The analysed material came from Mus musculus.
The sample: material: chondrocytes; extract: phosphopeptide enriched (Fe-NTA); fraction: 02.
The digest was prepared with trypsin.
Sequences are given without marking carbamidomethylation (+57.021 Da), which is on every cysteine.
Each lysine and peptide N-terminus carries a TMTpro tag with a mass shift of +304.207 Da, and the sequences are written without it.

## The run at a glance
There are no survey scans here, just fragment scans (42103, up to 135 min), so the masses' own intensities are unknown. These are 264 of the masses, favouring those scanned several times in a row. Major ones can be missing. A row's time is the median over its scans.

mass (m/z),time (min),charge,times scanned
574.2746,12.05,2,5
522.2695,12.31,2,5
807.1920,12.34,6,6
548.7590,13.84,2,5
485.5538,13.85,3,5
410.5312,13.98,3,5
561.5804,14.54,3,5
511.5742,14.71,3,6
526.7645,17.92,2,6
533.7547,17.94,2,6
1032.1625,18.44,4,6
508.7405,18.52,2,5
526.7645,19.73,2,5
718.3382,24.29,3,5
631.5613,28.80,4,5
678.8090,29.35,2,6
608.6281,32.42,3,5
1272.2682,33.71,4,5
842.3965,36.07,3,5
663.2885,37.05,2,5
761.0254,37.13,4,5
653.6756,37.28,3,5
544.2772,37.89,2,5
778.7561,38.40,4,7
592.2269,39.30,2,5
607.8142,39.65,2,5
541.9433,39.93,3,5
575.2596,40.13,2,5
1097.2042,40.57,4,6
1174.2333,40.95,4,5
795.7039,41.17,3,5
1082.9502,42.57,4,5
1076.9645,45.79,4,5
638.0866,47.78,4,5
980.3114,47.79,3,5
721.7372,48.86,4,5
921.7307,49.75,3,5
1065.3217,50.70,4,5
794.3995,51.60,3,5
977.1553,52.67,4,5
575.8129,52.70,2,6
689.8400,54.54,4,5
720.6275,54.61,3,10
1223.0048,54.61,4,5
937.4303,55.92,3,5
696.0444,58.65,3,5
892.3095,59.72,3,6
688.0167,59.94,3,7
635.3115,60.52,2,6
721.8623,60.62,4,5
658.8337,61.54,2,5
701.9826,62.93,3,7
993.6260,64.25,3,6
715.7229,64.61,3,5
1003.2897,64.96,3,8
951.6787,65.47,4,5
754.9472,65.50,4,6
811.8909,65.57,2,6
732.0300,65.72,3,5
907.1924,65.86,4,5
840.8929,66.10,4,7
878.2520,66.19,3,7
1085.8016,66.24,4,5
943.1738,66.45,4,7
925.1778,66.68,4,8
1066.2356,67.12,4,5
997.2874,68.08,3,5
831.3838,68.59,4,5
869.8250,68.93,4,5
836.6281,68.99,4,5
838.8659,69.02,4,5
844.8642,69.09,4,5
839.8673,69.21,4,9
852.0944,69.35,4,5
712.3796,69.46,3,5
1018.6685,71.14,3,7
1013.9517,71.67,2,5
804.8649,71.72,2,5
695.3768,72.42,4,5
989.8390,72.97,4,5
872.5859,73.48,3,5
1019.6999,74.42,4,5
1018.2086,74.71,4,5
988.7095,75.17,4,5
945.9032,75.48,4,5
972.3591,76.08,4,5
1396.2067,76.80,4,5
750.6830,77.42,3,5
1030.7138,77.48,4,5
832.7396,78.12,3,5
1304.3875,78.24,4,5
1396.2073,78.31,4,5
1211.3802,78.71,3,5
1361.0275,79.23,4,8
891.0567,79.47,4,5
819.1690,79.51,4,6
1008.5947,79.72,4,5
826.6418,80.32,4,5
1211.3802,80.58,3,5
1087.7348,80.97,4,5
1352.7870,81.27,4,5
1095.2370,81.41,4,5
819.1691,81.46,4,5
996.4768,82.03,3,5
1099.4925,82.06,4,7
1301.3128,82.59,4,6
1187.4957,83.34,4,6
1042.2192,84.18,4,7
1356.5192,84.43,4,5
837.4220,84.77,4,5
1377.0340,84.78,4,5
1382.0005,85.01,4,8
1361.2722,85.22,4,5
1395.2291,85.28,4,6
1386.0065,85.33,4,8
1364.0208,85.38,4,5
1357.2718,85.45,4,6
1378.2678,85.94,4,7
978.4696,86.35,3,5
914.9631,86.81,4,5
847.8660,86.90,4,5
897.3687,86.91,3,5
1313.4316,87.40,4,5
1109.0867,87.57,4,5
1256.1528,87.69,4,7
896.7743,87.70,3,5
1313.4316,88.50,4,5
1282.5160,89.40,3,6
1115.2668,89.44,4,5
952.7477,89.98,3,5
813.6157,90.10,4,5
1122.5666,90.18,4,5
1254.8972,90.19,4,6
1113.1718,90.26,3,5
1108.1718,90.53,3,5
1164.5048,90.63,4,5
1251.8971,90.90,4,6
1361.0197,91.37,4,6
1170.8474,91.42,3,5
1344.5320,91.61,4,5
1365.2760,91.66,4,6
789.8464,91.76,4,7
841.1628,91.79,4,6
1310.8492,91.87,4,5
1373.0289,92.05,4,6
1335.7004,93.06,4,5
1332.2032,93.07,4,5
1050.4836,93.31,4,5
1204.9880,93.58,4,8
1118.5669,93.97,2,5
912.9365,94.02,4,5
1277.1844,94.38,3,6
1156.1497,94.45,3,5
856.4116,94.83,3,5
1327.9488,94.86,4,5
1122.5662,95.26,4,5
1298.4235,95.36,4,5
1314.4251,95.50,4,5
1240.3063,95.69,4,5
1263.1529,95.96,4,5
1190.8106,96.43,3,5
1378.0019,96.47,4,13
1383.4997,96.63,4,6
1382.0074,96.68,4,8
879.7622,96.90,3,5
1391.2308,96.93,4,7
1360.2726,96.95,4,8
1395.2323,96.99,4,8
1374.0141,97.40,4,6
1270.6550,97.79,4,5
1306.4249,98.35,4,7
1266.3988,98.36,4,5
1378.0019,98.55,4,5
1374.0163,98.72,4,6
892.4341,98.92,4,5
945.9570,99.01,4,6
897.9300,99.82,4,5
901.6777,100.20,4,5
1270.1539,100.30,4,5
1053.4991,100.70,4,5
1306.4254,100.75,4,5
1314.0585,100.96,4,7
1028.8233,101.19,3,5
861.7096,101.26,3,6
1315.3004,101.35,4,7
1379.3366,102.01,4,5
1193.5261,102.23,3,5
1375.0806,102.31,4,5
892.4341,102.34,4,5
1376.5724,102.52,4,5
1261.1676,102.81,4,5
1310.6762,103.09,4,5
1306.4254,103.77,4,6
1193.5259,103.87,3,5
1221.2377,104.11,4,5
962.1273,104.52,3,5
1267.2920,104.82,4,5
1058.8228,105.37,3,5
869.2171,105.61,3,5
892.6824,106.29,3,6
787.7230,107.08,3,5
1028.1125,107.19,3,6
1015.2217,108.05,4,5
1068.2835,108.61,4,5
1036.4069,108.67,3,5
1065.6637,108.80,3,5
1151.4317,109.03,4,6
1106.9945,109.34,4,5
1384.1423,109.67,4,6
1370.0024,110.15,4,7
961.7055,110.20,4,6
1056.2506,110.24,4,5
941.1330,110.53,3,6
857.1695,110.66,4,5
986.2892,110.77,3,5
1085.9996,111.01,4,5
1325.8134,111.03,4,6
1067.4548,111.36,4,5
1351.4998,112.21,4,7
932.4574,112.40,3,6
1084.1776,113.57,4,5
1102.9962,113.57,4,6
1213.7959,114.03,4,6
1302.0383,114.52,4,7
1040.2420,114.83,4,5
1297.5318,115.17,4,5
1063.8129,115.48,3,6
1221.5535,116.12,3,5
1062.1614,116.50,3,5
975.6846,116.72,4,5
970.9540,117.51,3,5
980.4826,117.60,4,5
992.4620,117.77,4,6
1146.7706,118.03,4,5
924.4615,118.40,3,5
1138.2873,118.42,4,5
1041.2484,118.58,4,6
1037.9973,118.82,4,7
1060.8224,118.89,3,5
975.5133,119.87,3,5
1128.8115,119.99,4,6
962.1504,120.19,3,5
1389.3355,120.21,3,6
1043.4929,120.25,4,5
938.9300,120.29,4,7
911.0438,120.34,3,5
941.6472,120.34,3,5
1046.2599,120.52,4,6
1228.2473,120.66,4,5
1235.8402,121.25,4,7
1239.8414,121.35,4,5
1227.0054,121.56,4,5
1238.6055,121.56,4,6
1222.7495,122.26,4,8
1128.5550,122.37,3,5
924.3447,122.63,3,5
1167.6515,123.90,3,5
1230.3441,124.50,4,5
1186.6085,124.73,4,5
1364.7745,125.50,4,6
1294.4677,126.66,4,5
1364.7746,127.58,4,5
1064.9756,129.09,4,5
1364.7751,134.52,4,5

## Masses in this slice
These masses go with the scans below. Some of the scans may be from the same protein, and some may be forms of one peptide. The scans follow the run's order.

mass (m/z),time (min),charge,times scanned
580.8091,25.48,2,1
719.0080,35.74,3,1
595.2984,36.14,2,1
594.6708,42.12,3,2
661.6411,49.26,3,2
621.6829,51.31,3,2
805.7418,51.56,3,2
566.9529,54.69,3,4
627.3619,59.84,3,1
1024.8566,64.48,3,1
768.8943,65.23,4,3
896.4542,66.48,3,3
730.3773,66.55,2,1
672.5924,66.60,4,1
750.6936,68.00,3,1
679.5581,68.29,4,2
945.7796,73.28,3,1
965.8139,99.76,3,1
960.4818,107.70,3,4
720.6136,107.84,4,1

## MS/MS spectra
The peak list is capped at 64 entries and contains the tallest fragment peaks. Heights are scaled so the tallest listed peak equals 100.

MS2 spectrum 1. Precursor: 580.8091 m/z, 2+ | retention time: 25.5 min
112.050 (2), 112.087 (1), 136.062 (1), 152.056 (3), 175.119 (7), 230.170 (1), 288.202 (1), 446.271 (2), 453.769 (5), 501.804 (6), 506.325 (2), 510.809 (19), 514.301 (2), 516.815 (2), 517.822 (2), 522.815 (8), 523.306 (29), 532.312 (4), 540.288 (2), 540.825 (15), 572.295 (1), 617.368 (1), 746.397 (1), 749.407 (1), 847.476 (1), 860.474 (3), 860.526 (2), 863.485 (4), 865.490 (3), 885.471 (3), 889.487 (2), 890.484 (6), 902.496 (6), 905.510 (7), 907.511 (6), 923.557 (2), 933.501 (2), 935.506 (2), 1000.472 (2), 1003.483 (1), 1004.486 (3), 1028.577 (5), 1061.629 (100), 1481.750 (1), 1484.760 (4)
Best candidate: S[Phospho]RSASLR (possible); alternatively SRS[Phospho]ASLR (unlikely)
These differ only in where the modification sits.
Protein: Serine/arginine-rich splicing factor 7 (Srsf7, Q8BL97)
Peak labels, assuming the first:
175.119  y1
288.202  y2
446.271  y4
617.368  b3-H3PO4
572.295  parent-NH3^2+
112.087  imm R-NH3

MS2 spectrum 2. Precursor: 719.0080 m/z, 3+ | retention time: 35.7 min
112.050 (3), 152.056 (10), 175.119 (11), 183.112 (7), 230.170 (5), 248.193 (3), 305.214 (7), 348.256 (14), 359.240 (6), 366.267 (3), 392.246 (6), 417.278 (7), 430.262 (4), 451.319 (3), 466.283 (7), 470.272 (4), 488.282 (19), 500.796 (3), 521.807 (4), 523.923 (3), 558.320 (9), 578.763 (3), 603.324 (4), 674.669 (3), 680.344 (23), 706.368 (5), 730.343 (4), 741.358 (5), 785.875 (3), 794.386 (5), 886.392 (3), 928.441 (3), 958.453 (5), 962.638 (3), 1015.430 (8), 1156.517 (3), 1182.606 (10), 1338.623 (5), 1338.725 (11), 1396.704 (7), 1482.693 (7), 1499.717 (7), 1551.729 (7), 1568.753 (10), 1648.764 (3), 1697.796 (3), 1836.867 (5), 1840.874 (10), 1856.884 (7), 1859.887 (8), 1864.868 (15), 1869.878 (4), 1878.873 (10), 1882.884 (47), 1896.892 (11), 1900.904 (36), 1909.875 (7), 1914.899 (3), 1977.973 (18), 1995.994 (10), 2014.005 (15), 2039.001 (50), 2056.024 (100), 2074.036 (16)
Best candidate: SPS[Phospho]PGRREEDGDELAR (probable)
Protein: Oxygen-dependent coproporphyrinogen-III oxidase, mitochondrial (Cpox, P36552)
Peak labels:
175.119  y1
359.240  y3
488.282  y4
1499.717  y13
392.246  b1
1909.875  b14
470.272  y4-H2O
886.392  y8-H2O
1015.430  y9-H2O
1482.693  y13-NH3
741.358  y13-H2O^2+
1568.753  y14-H3PO4
558.320  b3-H3PO4
305.214  tag ion

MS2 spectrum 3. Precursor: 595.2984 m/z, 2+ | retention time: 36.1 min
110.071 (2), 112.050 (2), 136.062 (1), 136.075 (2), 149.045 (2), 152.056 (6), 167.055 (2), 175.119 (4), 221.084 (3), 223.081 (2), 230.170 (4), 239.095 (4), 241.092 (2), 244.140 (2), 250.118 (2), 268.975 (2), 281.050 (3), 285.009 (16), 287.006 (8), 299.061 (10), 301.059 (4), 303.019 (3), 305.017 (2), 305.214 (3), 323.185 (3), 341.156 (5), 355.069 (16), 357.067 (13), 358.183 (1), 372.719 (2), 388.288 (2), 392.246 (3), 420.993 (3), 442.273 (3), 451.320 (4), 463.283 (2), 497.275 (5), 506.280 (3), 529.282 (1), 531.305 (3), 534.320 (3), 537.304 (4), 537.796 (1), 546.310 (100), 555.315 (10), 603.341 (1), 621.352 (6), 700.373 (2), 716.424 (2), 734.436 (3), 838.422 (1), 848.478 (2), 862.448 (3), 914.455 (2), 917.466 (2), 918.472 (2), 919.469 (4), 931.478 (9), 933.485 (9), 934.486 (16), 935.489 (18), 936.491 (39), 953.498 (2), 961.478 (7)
Best candidate: SAASLNS[Phospho]R (confident)
Protein: Serine protease 1 (PRSS1, P00760, Bos taurus), a common contaminant
Peak labels:
175.119  y1
392.246  b1
463.283  b2
534.320  b3
621.352  b4
734.436  b5
848.478  b6
244.140  y2-H3PO4
358.183  y3-H3PO4
700.373  y7-H3PO4
603.341  b4-H2O
716.424  b5-H2O
546.310  parent-H3PO4^2+
305.214  tag ion

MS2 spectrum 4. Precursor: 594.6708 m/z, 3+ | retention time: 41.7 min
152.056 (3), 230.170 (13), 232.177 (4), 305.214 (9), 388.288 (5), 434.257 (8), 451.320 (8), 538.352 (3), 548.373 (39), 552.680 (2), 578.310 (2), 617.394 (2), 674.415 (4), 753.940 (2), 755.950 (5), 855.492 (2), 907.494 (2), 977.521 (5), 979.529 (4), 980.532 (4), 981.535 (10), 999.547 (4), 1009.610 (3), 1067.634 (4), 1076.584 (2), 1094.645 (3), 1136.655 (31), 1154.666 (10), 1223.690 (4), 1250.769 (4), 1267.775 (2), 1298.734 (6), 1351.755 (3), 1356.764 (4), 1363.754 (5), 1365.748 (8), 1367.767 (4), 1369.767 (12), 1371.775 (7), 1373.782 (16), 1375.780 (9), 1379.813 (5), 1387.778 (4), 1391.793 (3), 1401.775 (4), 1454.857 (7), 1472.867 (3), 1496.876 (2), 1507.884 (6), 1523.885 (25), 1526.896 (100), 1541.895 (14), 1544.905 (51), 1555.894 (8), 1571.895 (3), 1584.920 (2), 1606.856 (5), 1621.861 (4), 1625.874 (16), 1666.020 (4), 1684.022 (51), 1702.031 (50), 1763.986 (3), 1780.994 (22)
Best candidate: EGSKGS[Phospho]PK (confident)
Protein: Zinc finger protein 592 (Znf592, Q8BHZ4)
Peak labels:
451.320  y1
548.373  y2
434.257  b1
578.310  b3
1067.634  b5
617.394  y3-H3PO4
674.415  y4-H3PO4
1250.769  y7-H3PO4
1136.655  b6-H3PO4
305.214  tag ion

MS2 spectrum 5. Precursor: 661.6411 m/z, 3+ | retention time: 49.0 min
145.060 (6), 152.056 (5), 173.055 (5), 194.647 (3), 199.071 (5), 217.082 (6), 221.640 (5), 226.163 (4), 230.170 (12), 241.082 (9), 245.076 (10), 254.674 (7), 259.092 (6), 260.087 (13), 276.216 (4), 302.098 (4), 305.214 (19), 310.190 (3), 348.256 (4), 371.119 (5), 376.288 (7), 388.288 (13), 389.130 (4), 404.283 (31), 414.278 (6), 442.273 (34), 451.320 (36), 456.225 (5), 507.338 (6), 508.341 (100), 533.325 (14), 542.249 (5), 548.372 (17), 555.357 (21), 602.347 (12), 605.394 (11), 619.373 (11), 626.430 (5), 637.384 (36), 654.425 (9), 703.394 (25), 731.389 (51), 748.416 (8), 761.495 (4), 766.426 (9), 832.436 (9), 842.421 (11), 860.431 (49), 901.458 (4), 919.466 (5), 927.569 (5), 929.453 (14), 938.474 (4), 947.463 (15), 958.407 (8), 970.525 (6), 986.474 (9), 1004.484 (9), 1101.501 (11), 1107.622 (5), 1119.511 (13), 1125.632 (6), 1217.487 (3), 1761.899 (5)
Best candidate: VES[Phospho]EESGDEEGK (confident)
Protein: Protein phosphatase 1 regulatory subunit 7 (Ppp1r7, Q3UM45)
Peak labels:
451.320  y1
226.163  y1^2+
508.341  y2
254.674  y2^2+
637.384  y3
766.426  y4
938.474  y6
404.283  b1
533.325  b2
958.407  b5
1217.487  b8
619.373  y3-H2O
310.190  y3-H2O^2+
748.416  y4-H2O
602.347  b3-H3PO4
731.389  b4-H3PO4
860.431  b5-H3PO4
947.463  b6-H3PO4
1004.484  b7-H3PO4
1119.511  b8-H3PO4
376.288  a1
145.060  int(SG)
173.055  int(GD)
199.071  int(ES-H2O)
217.082  int(ES)
241.082  int(EE-H2O)
245.076  int(DE)
259.092  int(EE)
260.087  int(SGD)
302.098  int(GDE)
389.130  int(ESGD)
305.214  tag ion

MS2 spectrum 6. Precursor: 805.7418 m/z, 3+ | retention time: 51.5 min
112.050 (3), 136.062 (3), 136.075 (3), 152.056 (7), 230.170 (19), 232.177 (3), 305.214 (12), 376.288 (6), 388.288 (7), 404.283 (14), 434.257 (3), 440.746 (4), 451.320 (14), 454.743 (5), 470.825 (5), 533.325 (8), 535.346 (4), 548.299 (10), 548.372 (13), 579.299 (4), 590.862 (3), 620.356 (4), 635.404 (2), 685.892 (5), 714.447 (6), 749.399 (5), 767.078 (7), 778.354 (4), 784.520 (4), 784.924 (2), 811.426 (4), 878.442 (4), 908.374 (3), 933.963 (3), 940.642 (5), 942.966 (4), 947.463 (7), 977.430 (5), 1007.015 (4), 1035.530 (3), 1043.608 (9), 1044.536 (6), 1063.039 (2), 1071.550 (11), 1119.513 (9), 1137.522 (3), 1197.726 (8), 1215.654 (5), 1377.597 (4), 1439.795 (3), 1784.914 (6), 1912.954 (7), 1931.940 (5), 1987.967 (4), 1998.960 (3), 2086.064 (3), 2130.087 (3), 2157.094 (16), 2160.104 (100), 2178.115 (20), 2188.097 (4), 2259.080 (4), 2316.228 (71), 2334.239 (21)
Against scan 5, this peptide measures about 432.30 Da heavier. Shared peaks include scan 5's b1, b2 and y1. Shifted by that mass, divided by the ion's charge: that scan's y2 to 940.642 (y3 here), y2^2+ to 470.825 (y3^2+ here).
Best candidate: VESEES[Phospho]GDEEGKK (confident)
Protein: Protein phosphatase 1 regulatory subunit 7 (Ppp1r7, Q3UM45)
Peak labels:
451.320  y1
940.642  y3
470.825  y3^2+
535.346  y4^2+
685.892  y7^2+
404.283  b1
533.325  b2
620.356  b3
749.399  b4
878.442  b5
590.862  y5-H2O^2+
1439.795  y8-H3PO4
784.924  y9-H3PO4^2+
1784.914  y11-H3PO4
947.463  b6-H3PO4
1119.513  b8-H3PO4
1377.597  b10-H3PO4
933.963  b12-H3PO4^2+
376.288  a1
305.214  tag ion

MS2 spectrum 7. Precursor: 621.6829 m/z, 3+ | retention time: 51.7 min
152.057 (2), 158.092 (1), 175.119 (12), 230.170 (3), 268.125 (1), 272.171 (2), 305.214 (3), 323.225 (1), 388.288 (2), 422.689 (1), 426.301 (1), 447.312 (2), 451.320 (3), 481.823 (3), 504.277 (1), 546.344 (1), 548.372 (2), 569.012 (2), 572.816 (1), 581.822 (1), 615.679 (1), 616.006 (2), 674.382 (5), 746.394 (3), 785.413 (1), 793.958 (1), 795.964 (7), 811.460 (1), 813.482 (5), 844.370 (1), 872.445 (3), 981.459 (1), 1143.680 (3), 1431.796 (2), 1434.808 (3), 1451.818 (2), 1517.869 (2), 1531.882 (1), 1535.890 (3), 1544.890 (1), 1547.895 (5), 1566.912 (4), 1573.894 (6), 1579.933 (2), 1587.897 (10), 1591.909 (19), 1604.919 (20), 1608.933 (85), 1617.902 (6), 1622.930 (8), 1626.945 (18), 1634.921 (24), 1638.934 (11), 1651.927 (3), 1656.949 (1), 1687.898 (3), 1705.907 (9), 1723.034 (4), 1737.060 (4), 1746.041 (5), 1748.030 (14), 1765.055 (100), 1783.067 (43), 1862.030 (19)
Best candidate: KRS[Phospho]EGLSLER (probable)
Protein: Hepatoma-derived growth factor-related protein 2 (Hdgfl2, Q3UMU9)
Peak labels:
175.119  y1
504.277  y4
674.382  y6
447.312  b2^2+
158.092  y1-NH3
785.413  y7-H2O
872.445  y8-H3PO4
481.823  b3-H3PO4^2+
546.344  b4-H3PO4^2+
795.964  b9-H3PO4^2+
615.679  parent-H2O^3+
616.006  parent-NH3^3+
305.214  tag ion

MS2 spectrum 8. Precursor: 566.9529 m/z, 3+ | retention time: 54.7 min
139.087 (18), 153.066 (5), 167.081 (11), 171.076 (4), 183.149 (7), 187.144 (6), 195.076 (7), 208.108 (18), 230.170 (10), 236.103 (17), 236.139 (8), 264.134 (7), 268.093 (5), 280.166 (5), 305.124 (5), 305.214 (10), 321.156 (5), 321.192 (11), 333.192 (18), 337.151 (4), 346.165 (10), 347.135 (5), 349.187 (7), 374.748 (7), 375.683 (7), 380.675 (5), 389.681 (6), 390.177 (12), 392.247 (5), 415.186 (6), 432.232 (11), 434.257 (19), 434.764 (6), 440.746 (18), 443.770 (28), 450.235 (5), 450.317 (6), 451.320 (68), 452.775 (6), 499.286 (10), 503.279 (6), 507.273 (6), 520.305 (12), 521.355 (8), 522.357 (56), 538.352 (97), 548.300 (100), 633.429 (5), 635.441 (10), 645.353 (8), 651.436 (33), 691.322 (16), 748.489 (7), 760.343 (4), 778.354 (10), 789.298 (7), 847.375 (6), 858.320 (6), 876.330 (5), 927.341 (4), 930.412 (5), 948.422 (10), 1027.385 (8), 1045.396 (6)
Best candidate: SDS[Phospho]DSSTLAK (confident)
Protein: Protein WWC2 (Wwc2, Q6NXJ0)
Peak labels:
451.320  y1
522.357  y2
635.441  y3
392.247  b1
507.273  b2
789.298  b4
876.330  b5
691.322  b4-H3PO4
778.354  b5-H3PO4
858.320  b5-H2O
305.214  tag ion

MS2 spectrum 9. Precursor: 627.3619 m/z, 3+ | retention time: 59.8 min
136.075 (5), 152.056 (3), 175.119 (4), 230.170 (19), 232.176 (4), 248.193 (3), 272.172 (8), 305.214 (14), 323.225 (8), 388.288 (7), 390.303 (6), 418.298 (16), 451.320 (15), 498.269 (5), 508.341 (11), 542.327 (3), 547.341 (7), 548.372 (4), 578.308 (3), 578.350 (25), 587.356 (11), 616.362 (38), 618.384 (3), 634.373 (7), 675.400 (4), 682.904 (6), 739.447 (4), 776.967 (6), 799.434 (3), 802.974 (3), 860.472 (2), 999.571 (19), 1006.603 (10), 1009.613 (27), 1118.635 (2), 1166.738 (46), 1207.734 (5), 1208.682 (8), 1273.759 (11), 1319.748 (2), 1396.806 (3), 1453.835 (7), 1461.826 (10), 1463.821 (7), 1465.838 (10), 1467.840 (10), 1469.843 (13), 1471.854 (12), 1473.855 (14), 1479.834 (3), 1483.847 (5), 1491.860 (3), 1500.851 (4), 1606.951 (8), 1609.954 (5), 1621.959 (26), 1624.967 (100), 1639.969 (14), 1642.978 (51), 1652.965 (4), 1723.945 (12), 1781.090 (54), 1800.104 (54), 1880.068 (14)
Best candidate: LES[Phospho]PKEGK (confident)
Protein: Cyclin-L2 (Ccnl2, Q9JJA7)
Peak labels:
451.320  y1
508.341  y2
1166.738  y5
418.298  b1
547.341  b2
618.384  y6-H3PO4^2+
682.904  y7-H3PO4^2+
616.362  b3-H3PO4
390.303  a1
1880.068  parent
305.214  tag ion

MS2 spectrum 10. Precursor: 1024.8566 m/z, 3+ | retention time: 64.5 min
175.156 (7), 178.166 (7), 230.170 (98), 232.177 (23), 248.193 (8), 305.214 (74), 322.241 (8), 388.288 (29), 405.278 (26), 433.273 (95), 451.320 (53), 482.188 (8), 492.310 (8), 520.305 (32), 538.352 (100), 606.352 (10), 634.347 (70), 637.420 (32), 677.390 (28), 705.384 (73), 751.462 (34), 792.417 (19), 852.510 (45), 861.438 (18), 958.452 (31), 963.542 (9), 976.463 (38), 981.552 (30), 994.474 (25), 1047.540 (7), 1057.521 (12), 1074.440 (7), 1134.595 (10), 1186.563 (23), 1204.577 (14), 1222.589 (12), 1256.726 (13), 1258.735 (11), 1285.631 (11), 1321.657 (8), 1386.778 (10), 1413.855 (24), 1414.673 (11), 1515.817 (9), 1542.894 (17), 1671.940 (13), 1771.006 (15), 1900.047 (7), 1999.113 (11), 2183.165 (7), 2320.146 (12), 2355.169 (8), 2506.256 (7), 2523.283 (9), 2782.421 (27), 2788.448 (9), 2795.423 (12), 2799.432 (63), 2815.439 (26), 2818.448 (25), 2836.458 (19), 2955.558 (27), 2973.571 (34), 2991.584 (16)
Best candidate: QSNASS[Phospho]DVEVEEKETNVSK (confident)
Protein: PC4 and SFRS1-interacting protein (Psip1, Q99JF8)
Peak labels:
451.320  y1
538.352  y2
637.420  y3
751.462  y4
852.510  y5
981.552  y6
1413.855  y7
1542.894  y8
1671.940  y9
1771.006  y10
1900.047  y11
1999.113  y12
433.273  b1
520.305  b2
634.347  b3
705.384  b4
792.417  b5
1074.440  b7
963.542  y6-H2O
2183.165  y14-H3PO4
861.438  b6-H3PO4
976.463  b7-H3PO4
1204.577  b9-H3PO4
405.278  a1
492.310  a2
606.352  a3
677.390  a4
305.214  tag ion

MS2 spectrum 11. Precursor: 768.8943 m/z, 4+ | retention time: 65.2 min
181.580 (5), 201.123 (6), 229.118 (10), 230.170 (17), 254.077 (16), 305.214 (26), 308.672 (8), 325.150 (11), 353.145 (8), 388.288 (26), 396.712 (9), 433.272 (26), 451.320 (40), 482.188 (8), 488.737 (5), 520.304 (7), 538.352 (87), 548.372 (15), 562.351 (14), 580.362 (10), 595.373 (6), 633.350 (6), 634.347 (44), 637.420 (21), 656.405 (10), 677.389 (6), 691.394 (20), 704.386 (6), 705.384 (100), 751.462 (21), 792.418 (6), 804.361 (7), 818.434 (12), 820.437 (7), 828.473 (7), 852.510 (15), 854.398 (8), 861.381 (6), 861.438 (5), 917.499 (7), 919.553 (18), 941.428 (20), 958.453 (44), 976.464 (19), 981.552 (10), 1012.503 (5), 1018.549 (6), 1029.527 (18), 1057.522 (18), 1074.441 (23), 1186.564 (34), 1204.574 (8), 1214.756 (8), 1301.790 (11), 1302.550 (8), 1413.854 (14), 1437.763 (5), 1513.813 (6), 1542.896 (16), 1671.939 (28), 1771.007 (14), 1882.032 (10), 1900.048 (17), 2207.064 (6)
The same neutral mass as scan 10, at another charge. Recurring here: that scan's y4, y5, y6, y7, y8, y9, y10 and y11.
Best candidate: QSNASS[Phospho]DVEVEEKETNVSK (confident)
Protein: PC4 and SFRS1-interacting protein (Psip1, Q99JF8)
Peak labels:
451.320  y1
538.352  y2
637.420  y3
751.462  y4
852.510  y5
981.552  y6
1413.854  y7
1542.896  y8
1671.939  y9
1771.007  y10
1900.048  y11
433.272  b1
520.304  b2
634.347  b3
705.384  b4
792.418  b5
1074.441  b7
1302.550  b9
1882.032  y11-H2O
861.438  b6-H3PO4
976.464  b7-H3PO4
1204.574  b9-H3PO4
677.389  a4
201.123  int(VE-CO)
229.118  int(VE)
562.351  int(EK)
691.394  int(EEK)
820.437  int(EEKE)
305.214  tag ion

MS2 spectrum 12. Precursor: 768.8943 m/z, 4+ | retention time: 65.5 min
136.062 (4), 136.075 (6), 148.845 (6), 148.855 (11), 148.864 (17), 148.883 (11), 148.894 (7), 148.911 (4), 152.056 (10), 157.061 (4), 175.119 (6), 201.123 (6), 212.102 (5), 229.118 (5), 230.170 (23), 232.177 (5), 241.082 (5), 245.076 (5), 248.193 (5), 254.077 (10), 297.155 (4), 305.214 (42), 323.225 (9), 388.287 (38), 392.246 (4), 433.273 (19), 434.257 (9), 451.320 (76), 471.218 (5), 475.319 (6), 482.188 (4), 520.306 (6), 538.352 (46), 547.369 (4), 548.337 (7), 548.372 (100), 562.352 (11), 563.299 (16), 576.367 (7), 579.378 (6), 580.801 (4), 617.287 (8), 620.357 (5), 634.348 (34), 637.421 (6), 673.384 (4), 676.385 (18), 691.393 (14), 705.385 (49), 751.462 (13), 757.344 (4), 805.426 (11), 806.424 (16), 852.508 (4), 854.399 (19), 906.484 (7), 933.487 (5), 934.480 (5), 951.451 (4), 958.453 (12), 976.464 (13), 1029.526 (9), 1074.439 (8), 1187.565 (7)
The same precursor as scan 11 and at about the same time. The peaks in common include scan 11's b3, b4, b7, y1, y2, y3, y4 and y5.
Best candidate: QSNASS[Phospho]DVEVEEKETNVSK (possible); alternatively QSNAS[Phospho]SDVEVEEKETNVSK (possible)
These differ only in where the modification sits.
Protein: PC4 and SFRS1-interacting protein (Psip1, Q99JF8)
Peak labels, assuming the first:
451.320  y1
538.352  y2
637.421  y3
751.462  y4
852.508  y5
433.273  b1
520.306  b2
634.348  b3
705.385  b4
1074.439  b7
976.464  b7-H3PO4
673.384  int(EEK-H2O)
691.393  int(EEK)
305.214  tag ion

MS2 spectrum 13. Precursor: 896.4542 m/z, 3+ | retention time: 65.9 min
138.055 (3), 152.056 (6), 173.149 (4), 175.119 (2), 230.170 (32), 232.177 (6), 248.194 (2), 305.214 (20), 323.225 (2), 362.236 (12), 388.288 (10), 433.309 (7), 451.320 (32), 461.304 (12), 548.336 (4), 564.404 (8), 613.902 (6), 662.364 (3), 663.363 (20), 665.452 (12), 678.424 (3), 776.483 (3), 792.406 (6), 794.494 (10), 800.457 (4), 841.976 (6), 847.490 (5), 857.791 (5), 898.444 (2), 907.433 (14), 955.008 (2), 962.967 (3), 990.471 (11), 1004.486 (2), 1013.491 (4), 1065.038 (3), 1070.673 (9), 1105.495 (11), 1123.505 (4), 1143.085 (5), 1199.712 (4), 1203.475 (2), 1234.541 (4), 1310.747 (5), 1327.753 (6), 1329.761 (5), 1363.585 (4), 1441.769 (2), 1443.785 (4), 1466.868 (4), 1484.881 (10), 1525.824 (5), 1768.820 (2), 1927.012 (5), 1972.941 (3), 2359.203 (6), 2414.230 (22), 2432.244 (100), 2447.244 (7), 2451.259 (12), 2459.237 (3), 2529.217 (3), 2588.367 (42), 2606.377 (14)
Best candidate: GVSDEDT[Phospho]DEEKETLK (confident)
Protein: Rab GTPase-activating protein 1 (Rabgap1, A2AWA9)
Peak labels:
451.320  y1
564.404  y2
665.452  y3
794.494  y4
613.902  y5^2+
678.424  y6^2+
1484.881  y7
800.457  y8^2+
362.236  b1
461.304  b2
548.336  b3
663.363  b4
792.406  b5
907.433  b6
1203.475  b8
776.483  y4-H2O
1466.868  y7-H2O
841.976  y9-H3PO4^2+
1927.012  y11-H3PO4
1004.486  y11-NH3^2+
1065.038  y13-H3PO4^2+
990.471  b7-H3PO4
1105.495  b8-H3PO4
1234.541  b9-H3PO4
1363.585  b10-H3PO4
898.444  b11-H3PO4^2+
962.967  b12-H3PO4^2+
1013.491  b13-H3PO4^2+
433.309  a2
305.214  tag ion

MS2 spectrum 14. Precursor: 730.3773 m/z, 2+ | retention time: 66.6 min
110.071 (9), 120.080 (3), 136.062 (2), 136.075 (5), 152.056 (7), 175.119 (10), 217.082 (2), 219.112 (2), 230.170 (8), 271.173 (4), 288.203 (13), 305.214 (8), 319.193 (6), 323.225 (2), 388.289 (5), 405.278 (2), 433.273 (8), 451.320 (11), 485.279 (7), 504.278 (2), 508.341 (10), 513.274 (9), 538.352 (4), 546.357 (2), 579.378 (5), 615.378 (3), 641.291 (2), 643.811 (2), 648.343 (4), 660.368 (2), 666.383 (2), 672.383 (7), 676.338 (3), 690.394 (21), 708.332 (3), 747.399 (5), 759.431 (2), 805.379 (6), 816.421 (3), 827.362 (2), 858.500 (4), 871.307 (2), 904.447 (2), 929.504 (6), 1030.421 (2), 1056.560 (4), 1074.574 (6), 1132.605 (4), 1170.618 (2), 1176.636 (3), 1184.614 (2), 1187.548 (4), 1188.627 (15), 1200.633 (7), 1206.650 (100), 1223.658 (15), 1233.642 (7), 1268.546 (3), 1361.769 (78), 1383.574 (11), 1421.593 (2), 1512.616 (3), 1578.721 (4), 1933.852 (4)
Best candidate: QLS[Phospho]SGVSEIR (probable)
Protein: Heat shock protein beta-1 (Hspb1, P14602)
Peak labels:
175.119  y1
288.203  y2
504.278  y4
660.368  y6
747.399  y7
433.273  b1
546.357  b2
271.173  y2-NH3
816.421  y8-H3PO4
929.504  y9-H3PO4
615.378  b3-H3PO4
759.431  b5-H3PO4
858.500  b6-H3PO4
1074.574  b8-H3PO4
405.278  a1
305.214  tag ion

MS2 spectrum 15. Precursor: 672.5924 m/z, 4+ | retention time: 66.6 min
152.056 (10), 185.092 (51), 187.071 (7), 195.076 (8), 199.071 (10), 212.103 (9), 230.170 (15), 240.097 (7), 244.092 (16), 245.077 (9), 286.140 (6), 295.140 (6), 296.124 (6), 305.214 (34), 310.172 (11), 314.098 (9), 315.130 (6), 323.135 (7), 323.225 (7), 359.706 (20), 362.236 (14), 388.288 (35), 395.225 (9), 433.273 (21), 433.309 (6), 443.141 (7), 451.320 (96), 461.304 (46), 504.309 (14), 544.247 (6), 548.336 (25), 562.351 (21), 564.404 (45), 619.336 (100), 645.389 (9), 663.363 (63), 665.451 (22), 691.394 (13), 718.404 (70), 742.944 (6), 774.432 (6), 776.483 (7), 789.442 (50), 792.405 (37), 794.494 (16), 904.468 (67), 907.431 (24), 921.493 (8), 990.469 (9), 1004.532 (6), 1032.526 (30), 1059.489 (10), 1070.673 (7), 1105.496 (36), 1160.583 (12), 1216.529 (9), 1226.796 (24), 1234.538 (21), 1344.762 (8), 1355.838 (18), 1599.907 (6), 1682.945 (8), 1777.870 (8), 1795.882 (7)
Same neutral mass as scan 13, at another charge. The peaks in common include that scan's b3, b4, b5, b6, y1, y2, y3 and y4.
Best candidate: GVSDEDT[Phospho]DEEKETLK (confident)
Protein: Rab GTPase-activating protein 1 (Rabgap1, A2AWA9)
Peak labels:
451.320  y1
564.404  y2
665.451  y3
794.494  y4
1226.796  y5
1355.838  y6
742.944  y7^2+
1599.907  y8
362.236  b1
461.304  b2
548.336  b3
663.363  b4
792.405  b5
907.431  b6
776.483  y4-H2O
1682.945  y9-H3PO4
990.469  b7-H3PO4
1105.496  b8-H3PO4
1234.538  b9-H3PO4
1795.882  b11-H3PO4
433.309  a2
245.077  int(DE)
562.351  int(EK)
691.394  int(EEK)
305.214  tag ion

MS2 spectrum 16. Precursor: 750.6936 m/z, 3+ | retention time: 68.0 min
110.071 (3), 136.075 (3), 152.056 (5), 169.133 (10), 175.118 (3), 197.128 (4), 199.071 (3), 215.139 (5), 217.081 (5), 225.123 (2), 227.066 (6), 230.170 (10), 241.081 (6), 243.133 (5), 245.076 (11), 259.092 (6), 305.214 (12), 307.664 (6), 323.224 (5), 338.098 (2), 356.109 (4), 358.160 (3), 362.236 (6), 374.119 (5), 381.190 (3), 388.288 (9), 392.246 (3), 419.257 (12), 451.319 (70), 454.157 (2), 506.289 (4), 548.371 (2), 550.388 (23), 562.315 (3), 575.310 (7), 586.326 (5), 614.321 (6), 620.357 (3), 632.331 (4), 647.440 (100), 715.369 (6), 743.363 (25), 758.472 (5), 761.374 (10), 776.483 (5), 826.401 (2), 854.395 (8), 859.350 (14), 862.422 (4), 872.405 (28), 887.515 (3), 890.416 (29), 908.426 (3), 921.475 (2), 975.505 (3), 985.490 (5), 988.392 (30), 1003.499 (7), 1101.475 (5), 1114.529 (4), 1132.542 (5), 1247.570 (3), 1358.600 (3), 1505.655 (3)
Best candidate: GGSS[Phospho]GEELEDEEPVK (probable)
Protein: Hepatoma-derived growth factor-related protein 2 (Hdgfl2, Q3UMU9)
Peak labels:
451.319  y1
550.388  y2
647.440  y3
776.483  y4
362.236  b1
419.257  b2
506.289  b3
859.350  b6
988.392  b7
1101.475  b8
758.472  y4-H2O
887.515  y5-H2O
632.331  b5-H3PO4
761.374  b6-H3PO4
890.416  b7-H3PO4
1003.499  b8-H3PO4
1132.542  b9-H3PO4
1247.570  b10-H3PO4
1505.655  b12-H3PO4
169.133  int(PV-CO)
197.128  int(PV)
215.139  int(EL-CO)
217.081  int(ED-CO)
225.123  int(EL-H2O)
227.066  int(ED-H2O)
241.081  int(EE-H2O)
243.133  int(EL)
245.076  int(ED)
259.092  int(EE)
356.109  int(EDE-H2O)
358.160  int(LED)
374.119  int(EDE)
305.214  tag ion

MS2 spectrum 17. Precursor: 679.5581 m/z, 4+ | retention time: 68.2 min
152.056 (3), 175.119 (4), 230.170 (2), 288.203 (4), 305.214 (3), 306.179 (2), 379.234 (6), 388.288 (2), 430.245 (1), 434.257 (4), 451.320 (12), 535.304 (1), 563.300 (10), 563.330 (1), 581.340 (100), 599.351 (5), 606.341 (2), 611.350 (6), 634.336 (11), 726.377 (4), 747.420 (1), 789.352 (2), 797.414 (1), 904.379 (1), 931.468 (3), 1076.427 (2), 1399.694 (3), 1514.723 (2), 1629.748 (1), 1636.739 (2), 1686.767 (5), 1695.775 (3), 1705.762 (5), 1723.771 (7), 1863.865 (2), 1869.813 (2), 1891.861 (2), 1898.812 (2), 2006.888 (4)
Best candidate: EEALS[Phospho]DGDDFRDSPADCK (confident)
Protein: DNA repair protein complementing XP-C cells homolog (Xpc, P51612)
Peak labels:
451.320  y1
611.350  y2
306.179  y2^2+
726.377  y3
797.414  y4
1399.694  y9
1514.723  y10
1629.748  y11
1686.767  y12
434.257  b1
563.300  b2
634.336  b3
747.420  b4
931.468  b6-H3PO4
1636.739  b12-H3PO4
1723.771  b13-H3PO4
1891.861  b15-H3PO4
2006.888  b16-H3PO4
535.304  a2
606.341  a3
305.214  tag ion

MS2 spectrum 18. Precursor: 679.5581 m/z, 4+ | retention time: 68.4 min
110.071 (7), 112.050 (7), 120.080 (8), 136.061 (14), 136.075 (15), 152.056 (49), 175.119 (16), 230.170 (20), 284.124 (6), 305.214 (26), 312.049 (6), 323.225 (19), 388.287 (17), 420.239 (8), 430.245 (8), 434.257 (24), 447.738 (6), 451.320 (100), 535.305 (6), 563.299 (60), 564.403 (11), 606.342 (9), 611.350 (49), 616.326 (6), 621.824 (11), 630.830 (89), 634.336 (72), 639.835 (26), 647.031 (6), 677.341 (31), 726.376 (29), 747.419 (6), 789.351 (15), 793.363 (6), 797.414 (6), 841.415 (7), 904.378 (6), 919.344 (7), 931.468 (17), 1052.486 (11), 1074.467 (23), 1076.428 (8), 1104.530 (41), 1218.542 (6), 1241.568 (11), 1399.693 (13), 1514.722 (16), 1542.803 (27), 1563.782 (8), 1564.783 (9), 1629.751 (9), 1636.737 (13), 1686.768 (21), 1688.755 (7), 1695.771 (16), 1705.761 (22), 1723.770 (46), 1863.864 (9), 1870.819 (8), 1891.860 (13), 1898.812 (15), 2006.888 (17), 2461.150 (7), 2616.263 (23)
The same precursor as scan 17 and at about the same time. The peaks in common include scan 17's y1, y2, y3, y4, y9, y10, y11 and y12.
Best candidate: EEALS[Phospho]DGDDFRDSPADCK (probable)
Protein: DNA repair protein complementing XP-C cells homolog (Xpc, P51612)
Peak labels:
451.320  y1
611.350  y2
726.376  y3
797.414  y4
447.738  y5^2+
1399.693  y9
1514.722  y10
1629.751  y11
1686.768  y12
434.257  b1
563.299  b2
634.336  b3
747.419  b4
1870.819  y14-H3PO4
616.326  b3-H2O
931.468  b6-H3PO4
1218.542  b9-H3PO4
1636.737  b12-H3PO4
1723.770  b13-H3PO4
1891.860  b15-H3PO4
2006.888  b16-H3PO4
535.305  a2
606.342  a3
284.124  int(PAD)
120.080  imm F
305.214  tag ion

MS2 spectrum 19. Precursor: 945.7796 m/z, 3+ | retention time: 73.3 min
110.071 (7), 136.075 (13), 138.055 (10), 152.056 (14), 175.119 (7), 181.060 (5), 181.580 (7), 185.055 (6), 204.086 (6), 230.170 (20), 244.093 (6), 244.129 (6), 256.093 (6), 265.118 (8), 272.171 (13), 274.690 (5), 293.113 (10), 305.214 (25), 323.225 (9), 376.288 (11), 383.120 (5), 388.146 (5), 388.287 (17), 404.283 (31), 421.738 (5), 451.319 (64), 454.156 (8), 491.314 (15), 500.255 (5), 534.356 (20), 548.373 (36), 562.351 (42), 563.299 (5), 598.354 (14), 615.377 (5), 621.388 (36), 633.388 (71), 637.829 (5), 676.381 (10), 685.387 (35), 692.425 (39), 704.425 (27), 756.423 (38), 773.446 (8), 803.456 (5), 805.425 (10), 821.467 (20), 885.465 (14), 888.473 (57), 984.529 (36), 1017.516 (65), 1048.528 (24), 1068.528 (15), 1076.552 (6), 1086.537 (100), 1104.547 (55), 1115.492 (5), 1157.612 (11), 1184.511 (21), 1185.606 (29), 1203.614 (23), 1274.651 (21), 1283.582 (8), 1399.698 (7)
Best candidate: VSAAAS[Phospho]DESVAGDSGVYEASM[Oxidation]K (confident)
Protein: Protein WWC2 (Wwc2, Q6NXJ0)
Peak labels:
451.319  y1
598.354  y2
685.387  y3
756.423  y4
885.465  y5
1048.528  y6
404.283  b1
491.314  b2
562.351  b3
633.388  b4
704.425  b5
1115.492  b8
621.388  y3-CH4SO
692.425  y4-CH4SO
821.467  y5-CH4SO
984.529  y6-CH4SO
1399.698  y11-CH4SO
615.377  b4-H2O
773.446  b6-H3PO4
888.473  b7-H3PO4
1017.516  b8-H3PO4
1104.547  b9-H3PO4
1184.511  b9-H2O
1203.614  b10-H3PO4
1283.582  b10-H2O
1274.651  b11-H3PO4
376.288  a1
534.356  a3
244.093  int(AGD)
244.129  int(SGV)
265.118  int(YE-CO)
293.113  int(YE)
136.075  imm Y
305.214  tag ion

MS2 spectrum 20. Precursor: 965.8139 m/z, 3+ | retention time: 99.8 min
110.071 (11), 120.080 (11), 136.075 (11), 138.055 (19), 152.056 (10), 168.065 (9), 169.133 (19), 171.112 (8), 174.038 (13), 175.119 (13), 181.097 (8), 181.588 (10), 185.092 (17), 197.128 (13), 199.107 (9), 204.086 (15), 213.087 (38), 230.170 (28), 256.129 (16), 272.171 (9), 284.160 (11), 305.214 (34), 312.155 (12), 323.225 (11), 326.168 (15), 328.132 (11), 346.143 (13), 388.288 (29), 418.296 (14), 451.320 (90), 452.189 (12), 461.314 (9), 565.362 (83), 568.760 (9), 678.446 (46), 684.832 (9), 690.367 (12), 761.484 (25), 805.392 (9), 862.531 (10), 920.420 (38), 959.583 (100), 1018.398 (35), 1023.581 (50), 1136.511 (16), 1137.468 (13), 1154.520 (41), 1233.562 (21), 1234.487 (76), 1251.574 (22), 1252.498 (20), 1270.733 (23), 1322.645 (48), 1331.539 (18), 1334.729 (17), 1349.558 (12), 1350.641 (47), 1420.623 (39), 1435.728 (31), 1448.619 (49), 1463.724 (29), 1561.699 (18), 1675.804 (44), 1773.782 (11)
Best candidate: RCS[Phospho]DDFSPVLPDVPTM[Oxidation]INK (confident)
Protein: Zinc finger FYVE domain-containing protein 16 (Zfyve16, Q80U44)
Peak labels:
451.320  y1
565.362  y2
678.446  y3
1023.581  y6
1334.729  y9
461.314  b1
452.189  b4^2+
1018.398  b5
1252.498  b7
1349.558  b8
1448.619  b9
1561.699  b10
1773.782  b12
761.484  y4-CH4SO
862.531  y5-CH4SO
959.583  y6-CH4SO
1270.733  y9-CH4SO
690.367  b3-H3PO4
805.392  b4-H3PO4
920.420  b5-H3PO4
1154.520  b7-H3PO4
1234.487  b7-H2O
1251.574  b8-H3PO4
1331.539  b8-H2O
1350.641  b9-H3PO4
1463.724  b10-H3PO4
1675.804  b12-H3PO4
1420.623  a9
169.133  int(PV-CO)
171.112  int(PT-CO)
181.097  int(PT-H2O)
185.092  int(SP)
197.128  int(PV)
199.107  int(PT)
213.087  int(PD)
284.160  int(SPV)
312.155  int(PDV)
326.168  int(LPD)
328.132  int(PTM[Oxidation]-H2O)
346.143  int(PTM[Oxidation])
120.080  imm F
305.214  tag ion

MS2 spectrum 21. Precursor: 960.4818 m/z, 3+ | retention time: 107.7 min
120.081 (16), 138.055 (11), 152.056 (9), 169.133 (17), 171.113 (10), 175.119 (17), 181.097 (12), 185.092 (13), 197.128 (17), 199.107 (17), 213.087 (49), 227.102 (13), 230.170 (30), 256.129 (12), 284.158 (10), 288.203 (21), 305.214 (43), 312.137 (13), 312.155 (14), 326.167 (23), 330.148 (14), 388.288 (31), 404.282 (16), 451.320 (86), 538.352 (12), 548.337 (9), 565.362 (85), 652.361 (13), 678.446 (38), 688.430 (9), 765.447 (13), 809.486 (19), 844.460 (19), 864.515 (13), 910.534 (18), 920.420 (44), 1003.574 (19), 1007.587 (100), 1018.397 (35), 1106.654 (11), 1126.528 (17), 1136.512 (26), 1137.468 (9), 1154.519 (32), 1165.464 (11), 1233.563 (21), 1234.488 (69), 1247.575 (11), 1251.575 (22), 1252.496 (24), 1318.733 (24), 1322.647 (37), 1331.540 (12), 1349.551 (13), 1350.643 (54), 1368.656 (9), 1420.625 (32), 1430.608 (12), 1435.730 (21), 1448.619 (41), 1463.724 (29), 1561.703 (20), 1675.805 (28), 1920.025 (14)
Compared with scan 20, the neutral mass is about 16.00 Da lighter. Shared peaks include that scan's b5, b7, b8, b9, b10, y1, y2 and y3. Shifted by that mass: scan 20's y6 to 1007.587, y9 to 1318.733.
Best candidate: RCS[Phospho]DDFSPVLPDVPTMINK (confident)
Protein: Zinc finger FYVE domain-containing protein 16 (Zfyve16, Q80U44)
Peak labels:
451.320  y1
565.362  y2
678.446  y3
809.486  y4
910.534  y5
1007.587  y6
1106.654  y7
1318.733  y9
1018.397  b5
1165.464  b6
1252.496  b7
1349.551  b8
1448.619  b9
1561.703  b10
548.337  y2-NH3
920.420  b5-H3PO4
1154.519  b7-H3PO4
1234.488  b7-H2O
1251.575  b8-H3PO4
1331.540  b8-H2O
1350.643  b9-H3PO4
1430.608  b9-H2O
1463.724  b10-H3PO4
1675.805  b12-H3PO4
1137.468  a6
1420.625  a9
169.133  int(PV-CO)
171.113  int(PT-CO)
181.097  int(PT-H2O)
185.092  int(SP)
197.128  int(PV)
199.107  int(PT)
213.087  int(PD)
284.158  int(SPV)
312.137  int(PTM-H2O)
312.155  int(PDV)
330.148  int(PTM)
120.081  imm F
305.214  tag ion

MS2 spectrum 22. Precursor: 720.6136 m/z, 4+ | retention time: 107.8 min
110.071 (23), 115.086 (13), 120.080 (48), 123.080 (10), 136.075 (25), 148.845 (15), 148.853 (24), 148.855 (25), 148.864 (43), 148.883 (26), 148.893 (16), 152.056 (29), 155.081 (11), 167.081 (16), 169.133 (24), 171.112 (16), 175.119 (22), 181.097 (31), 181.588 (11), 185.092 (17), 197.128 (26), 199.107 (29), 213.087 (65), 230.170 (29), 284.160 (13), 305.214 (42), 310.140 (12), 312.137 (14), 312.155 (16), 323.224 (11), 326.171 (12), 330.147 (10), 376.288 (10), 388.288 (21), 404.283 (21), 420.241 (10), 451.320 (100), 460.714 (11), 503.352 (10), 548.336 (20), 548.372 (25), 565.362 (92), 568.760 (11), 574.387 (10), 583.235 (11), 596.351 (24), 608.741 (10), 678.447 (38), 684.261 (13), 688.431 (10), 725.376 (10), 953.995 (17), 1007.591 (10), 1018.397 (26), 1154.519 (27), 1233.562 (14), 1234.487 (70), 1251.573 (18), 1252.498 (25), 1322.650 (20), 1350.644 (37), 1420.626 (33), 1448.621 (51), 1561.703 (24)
Same neutral mass as scan 21, in a different charge state and at about the same time. The peaks in common include scan 21's b5, b7, b9, b10, y1, y2, y3 and y6.
Best candidate: RCS[Phospho]DDFSPVLPDVPTMINK (confident)
Protein: Zinc finger FYVE domain-containing protein 16 (Zfyve16, Q80U44)
Peak labels:
451.320  y1
565.362  y2
678.447  y3
1007.591  y6
1018.397  b5
583.235  b6^2+
1252.498  b7
1448.621  b9
1561.703  b10
548.336  y2-NH3
460.714  b5-H3PO4^2+
1154.519  b7-H3PO4
1234.487  b7-H2O
1251.573  b8-H3PO4
1350.644  b9-H3PO4
1420.626  a9
284.160  int(SPV)
312.137  int(PTM-H2O)
312.155  int(PDV)
326.171  int(LPD)
330.147  int(PTM)
120.080  imm F
305.214  tag ion

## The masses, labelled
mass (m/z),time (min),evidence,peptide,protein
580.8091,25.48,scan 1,S[Phospho]RSASLR (site uncertain),Srsf7
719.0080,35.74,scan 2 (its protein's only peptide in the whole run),SPS[Phospho]PGRREEDGDELAR,Cpox (rests on one peptide)
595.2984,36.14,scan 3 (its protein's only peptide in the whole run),SAASLNS[Phospho]R,"PRSS1 of Bos taurus, a contaminant (rests on one peptide)"
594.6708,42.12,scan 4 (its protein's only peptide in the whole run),EGSKGS[Phospho]PK,Znf592 (rests on one peptide)
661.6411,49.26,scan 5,VES[Phospho]EESGDEEGK,Ppp1r7
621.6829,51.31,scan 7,KRS[Phospho]EGLSLER,Hdgfl2
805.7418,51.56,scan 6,VESEES[Phospho]GDEEGKK,Ppp1r7
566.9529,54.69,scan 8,SDS[Phospho]DSSTLAK,Wwc2
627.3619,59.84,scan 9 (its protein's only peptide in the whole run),LES[Phospho]PKEGK,Ccnl2 (rests on one peptide)
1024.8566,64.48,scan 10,QSNASS[Phospho]DVEVEEKETNVSK,Psip1
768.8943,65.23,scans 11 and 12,QSNASS[Phospho]DVEVEEKETNVSK,Psip1
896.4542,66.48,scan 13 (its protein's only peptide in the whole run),GVSDEDT[Phospho]DEEKETLK,Rabgap1 (rests on one peptide)
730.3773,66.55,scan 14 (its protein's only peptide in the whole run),QLS[Phospho]SGVSEIR,Hspb1 (rests on one peptide)
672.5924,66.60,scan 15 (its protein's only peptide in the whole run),GVSDEDT[Phospho]DEEKETLK,Rabgap1 (rests on one peptide)
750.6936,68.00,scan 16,GGSS[Phospho]GEELEDEEPVK,Hdgfl2
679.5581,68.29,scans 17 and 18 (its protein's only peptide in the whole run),EEALS[Phospho]DGDDFRDSPADCK,Xpc (rests on one peptide)
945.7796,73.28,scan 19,VSAAAS[Phospho]DESVAGDSGVYEASM[Oxidation]K,Wwc2
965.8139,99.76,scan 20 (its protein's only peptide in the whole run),RCS[Phospho]DDFSPVLPDVPTM[Oxidation]INK,Zfyve16 (rests on one peptide)
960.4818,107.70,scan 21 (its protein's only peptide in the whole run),RCS[Phospho]DDFSPVLPDVPTMINK,Zfyve16 (rests on one peptide)
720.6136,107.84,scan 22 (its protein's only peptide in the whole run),RCS[Phospho]DDFSPVLPDVPTMINK,Zfyve16 (rests on one peptide)

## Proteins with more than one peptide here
- Scans 5 and 6: 2 peptides of Protein phosphatase 1 regulatory subunit 7 (Ppp1r7, Q3UM45). These scans cover residues 22-34 of its 361 residues.
- Scans 7 and 16: 2 peptides of Hepatoma-derived growth factor-related protein 2 (Hdgfl2, Q3UMU9). These scans cover residues 364-378 and 448-457 of its 669 residues.
- Scans 8 and 19: 2 peptides of Protein WWC2 (Wwc2, Q6NXJ0). These scans cover residues 657-678 and 1015-1024 of its 1187 residues.